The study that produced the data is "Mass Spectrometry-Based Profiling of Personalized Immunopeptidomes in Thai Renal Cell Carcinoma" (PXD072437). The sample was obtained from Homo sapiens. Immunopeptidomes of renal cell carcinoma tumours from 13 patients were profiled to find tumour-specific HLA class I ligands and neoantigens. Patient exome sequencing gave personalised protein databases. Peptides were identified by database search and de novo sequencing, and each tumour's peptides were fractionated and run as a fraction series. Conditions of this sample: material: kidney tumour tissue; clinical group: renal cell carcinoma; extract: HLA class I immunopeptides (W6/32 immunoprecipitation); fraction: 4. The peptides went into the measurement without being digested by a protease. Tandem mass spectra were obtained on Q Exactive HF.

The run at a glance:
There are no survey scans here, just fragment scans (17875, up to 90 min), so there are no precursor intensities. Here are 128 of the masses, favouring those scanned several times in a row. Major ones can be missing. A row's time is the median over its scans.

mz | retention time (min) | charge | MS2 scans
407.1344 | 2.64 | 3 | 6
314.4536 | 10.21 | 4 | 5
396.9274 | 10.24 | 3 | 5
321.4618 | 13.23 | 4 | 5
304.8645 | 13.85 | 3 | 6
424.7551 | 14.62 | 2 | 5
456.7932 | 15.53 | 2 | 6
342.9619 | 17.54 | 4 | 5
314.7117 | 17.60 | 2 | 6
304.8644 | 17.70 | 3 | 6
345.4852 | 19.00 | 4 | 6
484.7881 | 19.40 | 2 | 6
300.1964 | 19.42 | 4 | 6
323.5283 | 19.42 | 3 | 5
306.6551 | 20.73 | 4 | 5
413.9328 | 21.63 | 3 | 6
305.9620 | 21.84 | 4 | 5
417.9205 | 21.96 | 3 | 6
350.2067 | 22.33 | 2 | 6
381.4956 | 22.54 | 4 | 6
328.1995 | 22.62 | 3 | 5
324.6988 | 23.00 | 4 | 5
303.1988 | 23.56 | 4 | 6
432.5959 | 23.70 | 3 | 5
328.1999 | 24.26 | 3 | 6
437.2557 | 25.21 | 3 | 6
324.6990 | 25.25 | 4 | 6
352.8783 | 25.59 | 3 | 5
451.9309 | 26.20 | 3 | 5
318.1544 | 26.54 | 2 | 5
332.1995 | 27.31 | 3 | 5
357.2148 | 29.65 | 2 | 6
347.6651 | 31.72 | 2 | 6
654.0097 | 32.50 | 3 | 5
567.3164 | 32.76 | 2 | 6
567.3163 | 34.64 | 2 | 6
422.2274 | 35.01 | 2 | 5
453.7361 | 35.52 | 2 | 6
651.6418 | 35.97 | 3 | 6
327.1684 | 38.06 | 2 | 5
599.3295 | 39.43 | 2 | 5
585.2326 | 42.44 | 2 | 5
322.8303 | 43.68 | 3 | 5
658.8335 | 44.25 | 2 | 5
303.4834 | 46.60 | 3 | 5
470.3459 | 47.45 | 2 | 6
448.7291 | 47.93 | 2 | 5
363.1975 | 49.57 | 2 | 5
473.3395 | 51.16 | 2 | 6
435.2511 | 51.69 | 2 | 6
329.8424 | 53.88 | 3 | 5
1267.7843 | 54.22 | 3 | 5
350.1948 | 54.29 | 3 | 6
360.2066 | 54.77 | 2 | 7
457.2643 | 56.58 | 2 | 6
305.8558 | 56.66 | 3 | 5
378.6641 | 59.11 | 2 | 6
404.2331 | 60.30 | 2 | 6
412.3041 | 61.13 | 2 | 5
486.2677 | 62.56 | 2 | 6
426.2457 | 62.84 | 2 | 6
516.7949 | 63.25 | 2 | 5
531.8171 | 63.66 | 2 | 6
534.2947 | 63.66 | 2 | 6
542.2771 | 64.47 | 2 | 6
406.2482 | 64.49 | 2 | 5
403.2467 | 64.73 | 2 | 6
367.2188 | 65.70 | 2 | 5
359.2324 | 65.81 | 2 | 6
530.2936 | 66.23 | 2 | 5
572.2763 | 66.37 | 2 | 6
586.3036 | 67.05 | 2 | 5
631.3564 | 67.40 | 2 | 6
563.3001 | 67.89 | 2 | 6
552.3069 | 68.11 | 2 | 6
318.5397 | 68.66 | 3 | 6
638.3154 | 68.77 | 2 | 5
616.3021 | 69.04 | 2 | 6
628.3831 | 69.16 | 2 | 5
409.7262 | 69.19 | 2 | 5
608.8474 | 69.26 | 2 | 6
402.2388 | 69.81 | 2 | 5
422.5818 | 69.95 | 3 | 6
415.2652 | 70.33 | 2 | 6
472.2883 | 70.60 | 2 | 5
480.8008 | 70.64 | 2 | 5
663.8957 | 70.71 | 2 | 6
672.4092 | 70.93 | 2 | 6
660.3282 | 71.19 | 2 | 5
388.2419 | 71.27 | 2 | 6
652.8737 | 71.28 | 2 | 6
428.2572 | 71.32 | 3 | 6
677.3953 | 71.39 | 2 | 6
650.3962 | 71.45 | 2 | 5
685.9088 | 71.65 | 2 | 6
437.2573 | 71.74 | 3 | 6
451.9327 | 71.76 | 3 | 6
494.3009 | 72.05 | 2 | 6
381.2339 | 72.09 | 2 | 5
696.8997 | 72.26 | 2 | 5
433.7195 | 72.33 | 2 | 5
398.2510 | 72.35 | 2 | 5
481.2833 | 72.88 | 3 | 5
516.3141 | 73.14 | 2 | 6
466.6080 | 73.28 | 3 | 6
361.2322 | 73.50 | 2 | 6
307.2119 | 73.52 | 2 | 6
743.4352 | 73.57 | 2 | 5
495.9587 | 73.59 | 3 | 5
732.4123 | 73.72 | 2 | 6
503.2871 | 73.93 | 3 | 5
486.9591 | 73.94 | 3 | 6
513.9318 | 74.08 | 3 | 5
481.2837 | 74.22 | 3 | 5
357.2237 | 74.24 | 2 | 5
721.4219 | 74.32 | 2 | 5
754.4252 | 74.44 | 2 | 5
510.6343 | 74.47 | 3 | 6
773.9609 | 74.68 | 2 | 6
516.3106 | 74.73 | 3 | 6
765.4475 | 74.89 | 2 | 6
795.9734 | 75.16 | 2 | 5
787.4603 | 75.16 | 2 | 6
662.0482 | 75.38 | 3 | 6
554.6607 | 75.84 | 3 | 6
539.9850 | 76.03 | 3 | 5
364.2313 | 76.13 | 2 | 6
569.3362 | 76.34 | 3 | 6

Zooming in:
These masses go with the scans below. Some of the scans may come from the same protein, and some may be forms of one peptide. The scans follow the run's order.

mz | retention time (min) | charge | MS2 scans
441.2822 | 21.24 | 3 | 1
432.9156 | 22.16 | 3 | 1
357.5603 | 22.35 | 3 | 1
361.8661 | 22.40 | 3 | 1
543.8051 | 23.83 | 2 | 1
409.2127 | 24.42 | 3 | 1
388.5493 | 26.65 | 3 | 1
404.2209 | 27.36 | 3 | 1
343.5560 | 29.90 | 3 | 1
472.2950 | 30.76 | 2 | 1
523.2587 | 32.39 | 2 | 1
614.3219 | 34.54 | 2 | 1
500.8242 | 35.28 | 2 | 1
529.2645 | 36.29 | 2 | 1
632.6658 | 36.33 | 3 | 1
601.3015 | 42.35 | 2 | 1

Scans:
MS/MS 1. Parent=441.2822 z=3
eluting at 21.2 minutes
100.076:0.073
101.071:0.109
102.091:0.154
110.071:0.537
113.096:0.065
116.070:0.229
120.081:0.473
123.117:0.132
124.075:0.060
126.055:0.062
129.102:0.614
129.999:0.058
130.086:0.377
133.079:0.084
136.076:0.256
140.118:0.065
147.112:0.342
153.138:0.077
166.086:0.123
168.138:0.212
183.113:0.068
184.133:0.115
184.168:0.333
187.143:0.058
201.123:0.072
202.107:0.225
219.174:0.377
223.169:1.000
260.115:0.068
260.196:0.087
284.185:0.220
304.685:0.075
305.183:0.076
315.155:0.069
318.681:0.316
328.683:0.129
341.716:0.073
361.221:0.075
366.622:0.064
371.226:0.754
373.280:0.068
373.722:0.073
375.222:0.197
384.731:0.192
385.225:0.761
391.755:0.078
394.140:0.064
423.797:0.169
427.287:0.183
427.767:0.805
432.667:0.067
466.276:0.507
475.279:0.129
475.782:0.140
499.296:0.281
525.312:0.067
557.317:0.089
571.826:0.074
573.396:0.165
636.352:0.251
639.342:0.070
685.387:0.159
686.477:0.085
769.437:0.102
Fragment ions: 147.112 y1 +K, 260.196 y2 +L, 373.280 y3 +L, 187.143 y3^2+, 573.396 y5 +VT, 686.477 y6 +I, 499.296 b4, 636.352 b5 +H, 318.681 b5^2+, 375.222 b6^2+ +I, 475.279 b8^2+ +VT, 129.102 y1-18, 130.086 y1-17, 466.276 b8-18^2+, 427.287 int IVTL, 101.071 Imm-Q, 110.071 Imm-H, 475.782 b8^2+ M+1
Possible sequences:
* RTLQHIVTLLK - 0.99
From: Conserved oligomeric Golgi complex subunit 7 (COG7, P83436)

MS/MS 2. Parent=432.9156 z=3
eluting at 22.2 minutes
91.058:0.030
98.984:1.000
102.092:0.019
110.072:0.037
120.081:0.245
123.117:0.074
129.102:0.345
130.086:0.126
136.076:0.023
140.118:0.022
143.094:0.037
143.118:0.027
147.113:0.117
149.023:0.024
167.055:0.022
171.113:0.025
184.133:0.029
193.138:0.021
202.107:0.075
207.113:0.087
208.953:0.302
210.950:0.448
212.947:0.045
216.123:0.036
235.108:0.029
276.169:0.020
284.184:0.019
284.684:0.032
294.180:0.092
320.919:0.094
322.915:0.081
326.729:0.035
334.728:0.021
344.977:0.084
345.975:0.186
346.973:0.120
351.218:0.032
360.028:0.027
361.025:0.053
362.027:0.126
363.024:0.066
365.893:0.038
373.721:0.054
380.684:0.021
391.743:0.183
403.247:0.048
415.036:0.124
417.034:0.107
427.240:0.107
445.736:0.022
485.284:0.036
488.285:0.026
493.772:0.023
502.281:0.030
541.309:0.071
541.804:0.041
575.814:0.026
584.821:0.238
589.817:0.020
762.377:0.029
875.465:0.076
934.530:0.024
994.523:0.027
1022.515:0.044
Fragment ions: 147.113 y1 +K, 294.180 y2 +F, 403.247 y6^2+, 934.530 y7 +E, 541.309 y8^2+ +F, 584.821 y9^2+ +S, 445.736 b7^2+, 502.281 b8^2+ +I, 575.814 b9^2+ +F, 129.102 y1-18, 130.086 y1-17, 276.169 y2-18, 380.684 b6-17^2+, 493.772 b8-17^2+, 427.240 parent-17^3+, 120.081 Imm-F
Possible sequences:
* KSFEERLIFK - 0.99
From: Anoctamin-1 (ANO1, Q5XXA6)

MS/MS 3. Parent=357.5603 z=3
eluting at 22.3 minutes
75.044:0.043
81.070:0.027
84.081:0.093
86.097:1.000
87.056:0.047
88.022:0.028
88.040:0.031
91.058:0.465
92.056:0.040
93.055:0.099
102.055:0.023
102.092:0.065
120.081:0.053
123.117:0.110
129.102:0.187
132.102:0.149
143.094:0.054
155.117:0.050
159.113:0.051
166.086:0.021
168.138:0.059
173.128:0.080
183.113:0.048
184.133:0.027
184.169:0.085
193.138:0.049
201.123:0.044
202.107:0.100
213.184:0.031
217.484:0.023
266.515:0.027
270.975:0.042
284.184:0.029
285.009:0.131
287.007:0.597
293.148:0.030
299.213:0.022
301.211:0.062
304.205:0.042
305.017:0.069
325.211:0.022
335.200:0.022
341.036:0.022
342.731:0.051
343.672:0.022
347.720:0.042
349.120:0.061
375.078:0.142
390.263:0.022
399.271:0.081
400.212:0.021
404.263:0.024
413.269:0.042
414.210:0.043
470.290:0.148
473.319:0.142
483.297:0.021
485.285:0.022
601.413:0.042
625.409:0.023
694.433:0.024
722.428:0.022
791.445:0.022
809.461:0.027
Fragment ions: 132.102 y1 +L, 625.409 b5, 413.269 b7^2+ +SL, 470.290 b8^2+ +N, 304.205 b5-18^2+, 694.433 b6-18, 347.720 b6-18^2+, 404.263 b7-18^2+, 84.081 Imm-K-17, 86.097 Imm-L/I, 87.056 Imm-N
Possible sequences:
* IRNKLSLNL - 0.80
From: Adenosine receptor A3 (ADORA3, P0DMS8), if the peptide is right

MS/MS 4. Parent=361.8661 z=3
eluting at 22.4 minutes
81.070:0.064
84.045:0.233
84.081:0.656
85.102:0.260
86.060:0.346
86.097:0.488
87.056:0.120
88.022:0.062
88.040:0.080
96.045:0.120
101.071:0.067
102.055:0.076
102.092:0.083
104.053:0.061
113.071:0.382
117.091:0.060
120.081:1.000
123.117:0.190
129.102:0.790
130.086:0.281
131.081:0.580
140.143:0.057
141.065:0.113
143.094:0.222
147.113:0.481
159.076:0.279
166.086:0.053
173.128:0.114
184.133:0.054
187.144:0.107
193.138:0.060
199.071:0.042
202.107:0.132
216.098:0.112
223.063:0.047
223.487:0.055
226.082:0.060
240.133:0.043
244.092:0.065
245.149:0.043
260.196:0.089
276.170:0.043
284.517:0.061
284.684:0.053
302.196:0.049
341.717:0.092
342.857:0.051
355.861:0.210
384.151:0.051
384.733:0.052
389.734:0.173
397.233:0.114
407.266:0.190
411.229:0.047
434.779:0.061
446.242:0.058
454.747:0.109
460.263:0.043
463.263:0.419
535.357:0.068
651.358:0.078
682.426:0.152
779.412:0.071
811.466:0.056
Fragment ions: 147.113 y1 +K, 260.196 y2 +L, 407.266 y3 +F, 535.357 y4 +K, 682.426 y5 +F, 341.717 y5^2+, 811.466 y6 +E, 463.263 y7^2+ +N, 342.857 y8^3+ +T, 159.076 b2 +GT, 129.102 y1-18, 130.086 y1-17, 397.233 y6-18^2+, 454.747 y7-17^2+, 141.065 b2-18, 384.151 b4-18, 131.081 a2, 355.861 parent-18^3+, 216.098 int TN, 226.082 int NE-18, 244.092 int NE, 276.170 int FK, 84.045 Imm-E-18, 84.081 Imm-K-17, 86.097 Imm-L/I, 87.056 Imm-N, 102.055 Imm-E, 120.081 Imm-F
Possible sequences:
* GTNEFKFLK - 0.99
From: Protocadherin beta-2 (PCDHB2, Q9Y5E7) (or a close relative)

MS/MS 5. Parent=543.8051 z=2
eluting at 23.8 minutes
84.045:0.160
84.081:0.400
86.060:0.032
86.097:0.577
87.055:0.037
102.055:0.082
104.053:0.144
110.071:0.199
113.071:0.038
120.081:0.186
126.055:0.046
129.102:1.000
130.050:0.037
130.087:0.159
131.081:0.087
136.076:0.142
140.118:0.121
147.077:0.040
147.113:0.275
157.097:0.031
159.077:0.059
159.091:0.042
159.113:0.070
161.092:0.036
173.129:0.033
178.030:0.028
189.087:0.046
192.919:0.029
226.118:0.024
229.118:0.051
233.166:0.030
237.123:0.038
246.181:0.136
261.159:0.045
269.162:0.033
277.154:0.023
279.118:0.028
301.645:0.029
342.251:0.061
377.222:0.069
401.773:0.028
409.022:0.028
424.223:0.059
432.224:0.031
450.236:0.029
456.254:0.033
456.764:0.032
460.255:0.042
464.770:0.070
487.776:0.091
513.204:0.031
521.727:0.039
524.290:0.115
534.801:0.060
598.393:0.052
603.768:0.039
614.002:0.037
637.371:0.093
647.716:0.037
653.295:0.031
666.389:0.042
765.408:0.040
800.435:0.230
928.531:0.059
Fragment ions: 147.113 y1 +K, 246.181 y2 +V, 377.222 y3 +M, 524.290 y4 +F, 637.371 y5 +I, 800.435 y6 +Y, 928.531 y7 +K, 464.770 y7^2+, 159.077 b2 +GT, 450.236 b4 +KY, 129.102 y1-18, 130.087 y1-17, 456.254 y7-17^2+, 269.162 b3-18, 432.224 b4-18, 131.081 a2, 534.801 parent-18^2+, 233.166 int IF-28, 261.159 int IF, 277.154 int YI, 279.118 int FM, 424.223 int YIF, 84.081 Imm-K-17, 86.097 Imm-L/I, 104.053 Imm-M, 120.081 Imm-F, 136.076 Imm-Y
Possible sequences:
* GTKYIFMVK - 0.99
From: E3 ubiquitin-protein ligase Midline-1 (MID1, O15344)

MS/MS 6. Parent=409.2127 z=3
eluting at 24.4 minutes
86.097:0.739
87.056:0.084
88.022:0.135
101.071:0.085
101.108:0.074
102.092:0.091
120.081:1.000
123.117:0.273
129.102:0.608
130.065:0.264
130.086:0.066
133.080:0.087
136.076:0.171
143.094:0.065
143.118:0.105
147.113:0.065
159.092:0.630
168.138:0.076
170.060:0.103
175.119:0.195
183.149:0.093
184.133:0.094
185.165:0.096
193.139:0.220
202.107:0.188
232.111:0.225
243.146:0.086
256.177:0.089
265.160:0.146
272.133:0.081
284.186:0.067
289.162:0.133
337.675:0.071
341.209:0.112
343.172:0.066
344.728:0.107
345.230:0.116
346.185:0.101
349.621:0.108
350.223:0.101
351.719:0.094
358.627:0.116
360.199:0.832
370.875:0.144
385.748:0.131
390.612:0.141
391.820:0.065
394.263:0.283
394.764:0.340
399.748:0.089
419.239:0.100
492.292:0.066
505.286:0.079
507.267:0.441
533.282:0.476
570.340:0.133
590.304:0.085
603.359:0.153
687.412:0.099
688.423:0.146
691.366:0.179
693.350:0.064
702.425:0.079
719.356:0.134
Fragment ions: 175.119 y1 +R, 289.162 y2 +N, 360.199 y3 +A, 507.267 y4 +F, 693.350 y5 +W, 256.177 b2 +RV, 419.239 b3 +Y, 533.282 b4 +N, 719.356 b5 +W, 272.133 y2-17, 343.172 y3-17, 120.081 b2-17^2+, 505.286 a4, 691.366 a5, 87.056 Imm-N, 136.076 Imm-Y, 159.092 Imm-W
Possible sequences:
* RVYNWFANR - 0.99
From: Hepatocyte nuclear factor 1-alpha (HNF1A, P20823) (or a close relative)

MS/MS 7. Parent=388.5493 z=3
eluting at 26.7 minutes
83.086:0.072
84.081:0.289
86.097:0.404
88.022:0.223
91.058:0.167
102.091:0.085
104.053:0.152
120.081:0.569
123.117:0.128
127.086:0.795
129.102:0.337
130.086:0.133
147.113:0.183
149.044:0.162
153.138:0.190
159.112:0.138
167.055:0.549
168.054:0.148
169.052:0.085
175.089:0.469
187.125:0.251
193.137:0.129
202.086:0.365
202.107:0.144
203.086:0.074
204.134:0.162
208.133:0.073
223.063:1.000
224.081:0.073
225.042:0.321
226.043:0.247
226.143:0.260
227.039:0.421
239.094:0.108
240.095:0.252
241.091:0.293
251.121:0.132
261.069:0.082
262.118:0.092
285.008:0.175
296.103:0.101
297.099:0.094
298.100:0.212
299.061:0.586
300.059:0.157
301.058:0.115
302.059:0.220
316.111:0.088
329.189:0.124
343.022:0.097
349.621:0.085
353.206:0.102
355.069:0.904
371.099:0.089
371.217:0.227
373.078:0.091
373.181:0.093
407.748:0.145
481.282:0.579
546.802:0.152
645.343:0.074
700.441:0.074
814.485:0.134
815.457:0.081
Fragment ions: 147.113 y1 +K, 204.134 y2 +G, 159.112 y3^2+ +I, 700.441 y6 +IRN, 814.485 y7 +N, 407.748 y7^2+, 481.282 y8^2+ +F, 546.802 y9^2+ +M, 203.086 b2 +AM, 129.102 y1-18, 130.086 y1-17, 175.089 a2, 84.081 Imm-K-17, 86.097 Imm-L/I, 104.053 Imm-M, 120.081 Imm-F
Possible sequences:
* AMFNIRNIGK - 0.99
From: Small ribosomal subunit protein eS1 (RPS3A, P61247)

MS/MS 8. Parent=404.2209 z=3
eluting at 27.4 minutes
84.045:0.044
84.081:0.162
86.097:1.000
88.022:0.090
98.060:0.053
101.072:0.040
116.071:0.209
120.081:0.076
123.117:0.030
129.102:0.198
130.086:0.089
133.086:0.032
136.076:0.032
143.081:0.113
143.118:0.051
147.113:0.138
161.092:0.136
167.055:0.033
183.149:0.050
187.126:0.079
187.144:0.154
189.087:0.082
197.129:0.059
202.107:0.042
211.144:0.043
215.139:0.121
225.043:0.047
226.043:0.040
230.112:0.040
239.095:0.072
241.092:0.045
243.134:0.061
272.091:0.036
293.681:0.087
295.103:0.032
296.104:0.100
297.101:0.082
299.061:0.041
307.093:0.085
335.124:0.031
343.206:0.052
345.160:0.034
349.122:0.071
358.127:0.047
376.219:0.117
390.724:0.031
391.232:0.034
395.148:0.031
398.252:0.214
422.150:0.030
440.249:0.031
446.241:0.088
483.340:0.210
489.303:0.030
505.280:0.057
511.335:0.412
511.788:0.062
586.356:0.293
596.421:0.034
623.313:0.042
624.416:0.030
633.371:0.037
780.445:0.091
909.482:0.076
Fragment ions: 147.113 y1 +K, 391.232 y3 +ML, 505.280 y4 +N, 633.371 y5 +K, 780.445 y6 +F, 390.724 y6^2+, 909.482 y7 +E, 511.788 y8^2+ +I, 189.087 b2 +ST, 129.102 y1-18, 130.086 y1-17, 446.241 y7-18^2+, 161.092 a2, 84.045 Imm-E-18, 84.081 Imm-K-17, 86.097 Imm-L/I, 120.081 Imm-F
Possible sequences:
* STIEFKNMLK - 0.99
From: Regulation of nuclear pre-mRNA domain-containing protein 2 (RPRD2, Q5VT52)

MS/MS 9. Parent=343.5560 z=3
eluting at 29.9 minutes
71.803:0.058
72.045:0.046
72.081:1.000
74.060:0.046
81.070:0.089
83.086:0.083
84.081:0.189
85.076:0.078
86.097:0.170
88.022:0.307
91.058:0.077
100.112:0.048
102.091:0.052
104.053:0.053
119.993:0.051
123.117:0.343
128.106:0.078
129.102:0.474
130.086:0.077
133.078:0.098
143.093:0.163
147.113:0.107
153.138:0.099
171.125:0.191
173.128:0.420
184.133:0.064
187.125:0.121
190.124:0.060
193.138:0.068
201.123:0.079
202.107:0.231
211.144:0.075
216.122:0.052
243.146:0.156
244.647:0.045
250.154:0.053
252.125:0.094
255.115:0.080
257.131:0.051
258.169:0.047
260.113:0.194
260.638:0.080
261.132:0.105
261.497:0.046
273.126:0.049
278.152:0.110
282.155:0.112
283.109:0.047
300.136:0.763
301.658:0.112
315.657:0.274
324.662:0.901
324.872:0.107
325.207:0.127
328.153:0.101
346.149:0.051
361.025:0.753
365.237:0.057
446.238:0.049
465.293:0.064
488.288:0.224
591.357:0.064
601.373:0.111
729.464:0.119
Fragment ions: 147.113 y1 +K, 74.060 y1^2+, 278.152 y2 +M, 488.288 y4 +PL, 244.647 y4^2+, 601.373 y5 +L, 729.464 y6 +K, 365.237 y6^2+, 465.293 y8^2+ +TV, 201.123 b2 +VT, 129.102 y1-18, 130.086 y1-17, 173.128 a2, 72.081 Imm-V, 84.081 Imm-K-17, 86.097 Imm-L/I, 104.053 Imm-M
Possible sequences:
* VTVKLPLMK - 0.99
From: DNA-directed RNA polymerase I subunit RPA1 (POLR1A, O95602)

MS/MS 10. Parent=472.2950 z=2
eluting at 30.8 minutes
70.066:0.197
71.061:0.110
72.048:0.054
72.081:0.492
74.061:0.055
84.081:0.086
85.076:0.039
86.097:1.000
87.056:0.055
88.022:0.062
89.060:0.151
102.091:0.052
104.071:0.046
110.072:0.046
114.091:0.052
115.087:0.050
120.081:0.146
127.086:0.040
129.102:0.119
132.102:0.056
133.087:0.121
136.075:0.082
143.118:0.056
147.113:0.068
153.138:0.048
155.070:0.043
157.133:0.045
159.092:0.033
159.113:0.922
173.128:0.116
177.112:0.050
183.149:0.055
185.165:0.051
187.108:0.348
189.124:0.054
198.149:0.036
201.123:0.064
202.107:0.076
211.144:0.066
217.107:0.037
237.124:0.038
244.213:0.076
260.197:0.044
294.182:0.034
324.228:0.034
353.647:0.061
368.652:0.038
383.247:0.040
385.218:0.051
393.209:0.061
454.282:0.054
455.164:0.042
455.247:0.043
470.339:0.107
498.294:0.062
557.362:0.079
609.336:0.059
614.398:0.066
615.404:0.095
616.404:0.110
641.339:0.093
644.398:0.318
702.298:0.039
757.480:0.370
Fragment ions: 147.113 y1 +K, 260.197 y2 +L, 557.362 y5 +SPL, 644.398 y6 +S, 757.480 y7 +I, 187.108 b2 +SV, 129.102 y1-18, 159.113 a2, 173.128 int IS-28, 183.149 int PL-28, 201.123 int IS, 211.144 int PL, 324.228 int PLL, 70.066 Imm-P, 72.081 Imm-V, 84.081 Imm-K-17, 86.097 Imm-L/I
Possible sequences:
* SVISSPLLK - 0.99
From: Bromodomain-containing protein 2 (BRD2, P25440)

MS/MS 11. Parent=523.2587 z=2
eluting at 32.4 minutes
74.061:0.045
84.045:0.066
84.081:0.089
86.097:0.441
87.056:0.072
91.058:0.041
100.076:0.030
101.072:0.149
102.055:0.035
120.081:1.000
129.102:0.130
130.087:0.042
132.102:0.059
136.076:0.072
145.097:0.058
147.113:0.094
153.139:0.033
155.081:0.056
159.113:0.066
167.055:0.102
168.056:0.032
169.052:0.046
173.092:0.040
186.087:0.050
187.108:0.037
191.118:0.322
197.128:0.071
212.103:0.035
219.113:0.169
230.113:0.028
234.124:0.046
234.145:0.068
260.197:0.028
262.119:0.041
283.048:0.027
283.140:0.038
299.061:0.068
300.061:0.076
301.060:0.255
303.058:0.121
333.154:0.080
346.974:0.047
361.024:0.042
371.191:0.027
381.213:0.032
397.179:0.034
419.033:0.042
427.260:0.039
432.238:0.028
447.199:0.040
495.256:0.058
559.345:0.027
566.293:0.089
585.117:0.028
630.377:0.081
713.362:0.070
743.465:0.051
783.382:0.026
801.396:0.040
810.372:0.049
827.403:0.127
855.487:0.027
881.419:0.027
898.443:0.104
Fragment ions: 147.113 y1 +K, 234.145 y2 +S, 381.213 y3 +F, 495.256 y4 +N, 566.293 y5 +A, 713.362 y6 +F, 827.403 y7 +N, 898.443 y8 +A, 219.113 b2 +FA, 333.154 b3 +N, 129.102 y1-18, 130.087 y1-17, 810.372 y7-17, 881.419 y8-17, 191.118 a2, 186.087 int AN, 234.124 int NF-28, 262.119 int NF, 447.199 int NFAN, 84.081 Imm-K-17, 87.056 Imm-N, 120.081 Imm-F
Possible sequences:
* FANFANFSK - 0.99
From: Clathrin interactor 1 (CLINT1, Q14677)

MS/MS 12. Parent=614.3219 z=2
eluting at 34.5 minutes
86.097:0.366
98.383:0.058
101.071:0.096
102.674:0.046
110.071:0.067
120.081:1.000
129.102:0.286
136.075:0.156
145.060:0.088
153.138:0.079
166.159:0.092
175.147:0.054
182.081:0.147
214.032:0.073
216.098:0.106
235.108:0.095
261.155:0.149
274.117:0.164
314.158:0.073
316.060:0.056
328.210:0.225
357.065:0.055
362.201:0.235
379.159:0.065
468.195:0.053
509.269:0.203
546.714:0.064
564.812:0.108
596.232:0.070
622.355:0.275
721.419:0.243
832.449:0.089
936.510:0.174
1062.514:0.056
Fragment ions: 261.155 y2 +NK, 362.201 y3 +T, 509.269 y4 +F, 622.355 y5 +I, 721.419 y6 +V, 936.510 y8 +SQ, 145.060 b2 +GS, 379.159 b4 +FS, 129.102 y1-18, 832.449 y7-17, 274.117 b3-18, 216.098 int SQ, 235.108 int SF, 86.097 Imm-L/I, 101.071 Imm-Q, 120.081 Imm-F
Possible sequences:
* GSFSQVIFTNK - 0.99
From: Zinc finger protein 397 (ZNF397, Q8NF99)

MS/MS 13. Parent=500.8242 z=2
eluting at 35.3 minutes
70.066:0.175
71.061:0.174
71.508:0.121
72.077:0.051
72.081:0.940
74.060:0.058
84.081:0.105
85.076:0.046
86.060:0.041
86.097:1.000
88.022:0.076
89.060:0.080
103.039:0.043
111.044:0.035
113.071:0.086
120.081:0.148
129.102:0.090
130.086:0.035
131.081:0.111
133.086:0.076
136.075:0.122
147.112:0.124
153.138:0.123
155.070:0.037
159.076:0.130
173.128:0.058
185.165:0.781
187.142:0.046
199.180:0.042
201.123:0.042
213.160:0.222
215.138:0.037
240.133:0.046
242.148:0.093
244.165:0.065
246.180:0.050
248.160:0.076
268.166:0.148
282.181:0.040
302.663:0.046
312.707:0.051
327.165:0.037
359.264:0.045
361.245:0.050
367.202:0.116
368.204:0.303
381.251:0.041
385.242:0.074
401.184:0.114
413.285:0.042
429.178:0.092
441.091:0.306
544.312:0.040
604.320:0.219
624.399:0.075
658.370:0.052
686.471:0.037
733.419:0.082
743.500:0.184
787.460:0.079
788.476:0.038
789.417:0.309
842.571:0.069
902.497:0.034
Fragment ions: 147.112 y1 +K, 246.180 y2 +V, 359.264 y3 +I, 686.471 y6 +TLL, 743.500 y7 +G, 842.571 y8 +V, 159.076 b2 +GT, 129.102 y1-18, 130.086 y1-17, 240.133 b3-18, 131.081 a2, 385.242 int GTLL, 72.081 Imm-V, 74.060 Imm-T, 84.081 Imm-K-17, 86.097 Imm-L/I
Possible sequences:
* GTVGTLLIVK - 0.99
From: Triokinase/FMN cyclase (TKFC, Q3LXA3)

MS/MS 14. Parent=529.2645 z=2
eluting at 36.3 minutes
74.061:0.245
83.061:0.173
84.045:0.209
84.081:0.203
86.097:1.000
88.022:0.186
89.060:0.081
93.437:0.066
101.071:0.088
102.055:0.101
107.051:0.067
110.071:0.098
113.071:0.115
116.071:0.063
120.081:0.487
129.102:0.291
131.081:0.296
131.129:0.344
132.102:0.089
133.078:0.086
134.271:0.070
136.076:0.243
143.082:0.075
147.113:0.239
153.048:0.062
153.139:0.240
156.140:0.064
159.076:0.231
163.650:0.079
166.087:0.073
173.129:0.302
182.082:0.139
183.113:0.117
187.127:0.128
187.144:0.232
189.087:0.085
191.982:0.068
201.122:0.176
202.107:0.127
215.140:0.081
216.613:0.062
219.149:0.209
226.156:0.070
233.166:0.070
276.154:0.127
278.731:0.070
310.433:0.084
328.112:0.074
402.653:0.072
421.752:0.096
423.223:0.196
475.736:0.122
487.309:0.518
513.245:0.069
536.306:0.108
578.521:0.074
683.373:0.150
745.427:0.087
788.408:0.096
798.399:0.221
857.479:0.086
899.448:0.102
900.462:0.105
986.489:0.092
Fragment ions: 147.113 y1 +K, 276.154 y2 +E, 423.223 y3 +F, 536.306 y4 +L, 683.373 y5 +F, 798.399 y6 +D, 899.448 y7 +T, 986.489 y8 +S, 159.076 b2 +AS, 129.102 y1-18, 131.081 a2, 74.061 Imm-T, 84.045 Imm-E-18, 84.081 Imm-K-17, 86.097 Imm-L/I, 102.055 Imm-E, 120.081 Imm-F
Possible sequences:
* ASTDFLFEK - 0.99
From: Bifunctional heparan sulfate N-deacetylase/N-sulfotransferase 2 (NDST2, P52849)

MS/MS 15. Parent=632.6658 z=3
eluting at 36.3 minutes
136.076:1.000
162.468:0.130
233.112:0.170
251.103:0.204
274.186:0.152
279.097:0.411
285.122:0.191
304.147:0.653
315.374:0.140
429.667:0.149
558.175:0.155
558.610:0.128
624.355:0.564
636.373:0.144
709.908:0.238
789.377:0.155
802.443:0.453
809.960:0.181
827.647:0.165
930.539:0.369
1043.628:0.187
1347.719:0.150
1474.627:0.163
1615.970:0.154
Fragment ions: none made
Possible sequences: no confident match

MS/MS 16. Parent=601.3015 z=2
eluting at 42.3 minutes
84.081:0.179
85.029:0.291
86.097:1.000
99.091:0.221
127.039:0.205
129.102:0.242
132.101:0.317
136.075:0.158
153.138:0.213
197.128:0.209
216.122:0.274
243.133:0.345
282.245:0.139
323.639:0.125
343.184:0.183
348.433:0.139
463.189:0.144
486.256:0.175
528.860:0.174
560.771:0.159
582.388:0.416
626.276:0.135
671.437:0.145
Fragment ions: none made
Possible sequences: no reliable match

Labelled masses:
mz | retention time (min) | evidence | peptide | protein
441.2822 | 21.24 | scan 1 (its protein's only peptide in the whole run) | RTLQHIVTLLK | COG7 (rests on one peptide)
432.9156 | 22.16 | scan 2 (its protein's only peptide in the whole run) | KSFEERLIFK | ANO1 (rests on one peptide)
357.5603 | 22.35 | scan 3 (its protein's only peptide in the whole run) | IRNKLSLNL (uncertain) | ADORA3, if the peptide is right (rests on one peptide)
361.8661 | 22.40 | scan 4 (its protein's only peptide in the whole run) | GTNEFKFLK | PCDHB2 (or a close relative) (rests on one peptide)
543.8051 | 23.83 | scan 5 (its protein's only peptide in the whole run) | GTKYIFMVK | MID1 (rests on one peptide)
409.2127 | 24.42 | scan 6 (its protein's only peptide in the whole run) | RVYNWFANR | HNF1A (or a close relative) (rests on one peptide)
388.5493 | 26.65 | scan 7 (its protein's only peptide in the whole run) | AMFNIRNIGK | RPS3A (rests on one peptide)
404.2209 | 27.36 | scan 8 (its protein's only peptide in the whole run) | STIEFKNMLK | RPRD2 (rests on one peptide)
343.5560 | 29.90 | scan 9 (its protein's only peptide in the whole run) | VTVKLPLMK | POLR1A (rests on one peptide)
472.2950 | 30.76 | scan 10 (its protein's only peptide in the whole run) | SVISSPLLK | BRD2 (rests on one peptide)
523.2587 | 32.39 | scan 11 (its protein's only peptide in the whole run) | FANFANFSK | CLINT1 (rests on one peptide)
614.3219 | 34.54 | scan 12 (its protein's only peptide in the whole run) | GSFSQVIFTNK | ZNF397 (rests on one peptide)
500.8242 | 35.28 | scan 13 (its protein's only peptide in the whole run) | GTVGTLLIVK | TKFC (rests on one peptide)
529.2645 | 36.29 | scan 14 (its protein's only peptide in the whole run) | ASTDFLFEK | NDST2 (rests on one peptide)
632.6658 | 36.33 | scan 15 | no label | -
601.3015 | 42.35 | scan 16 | no label | -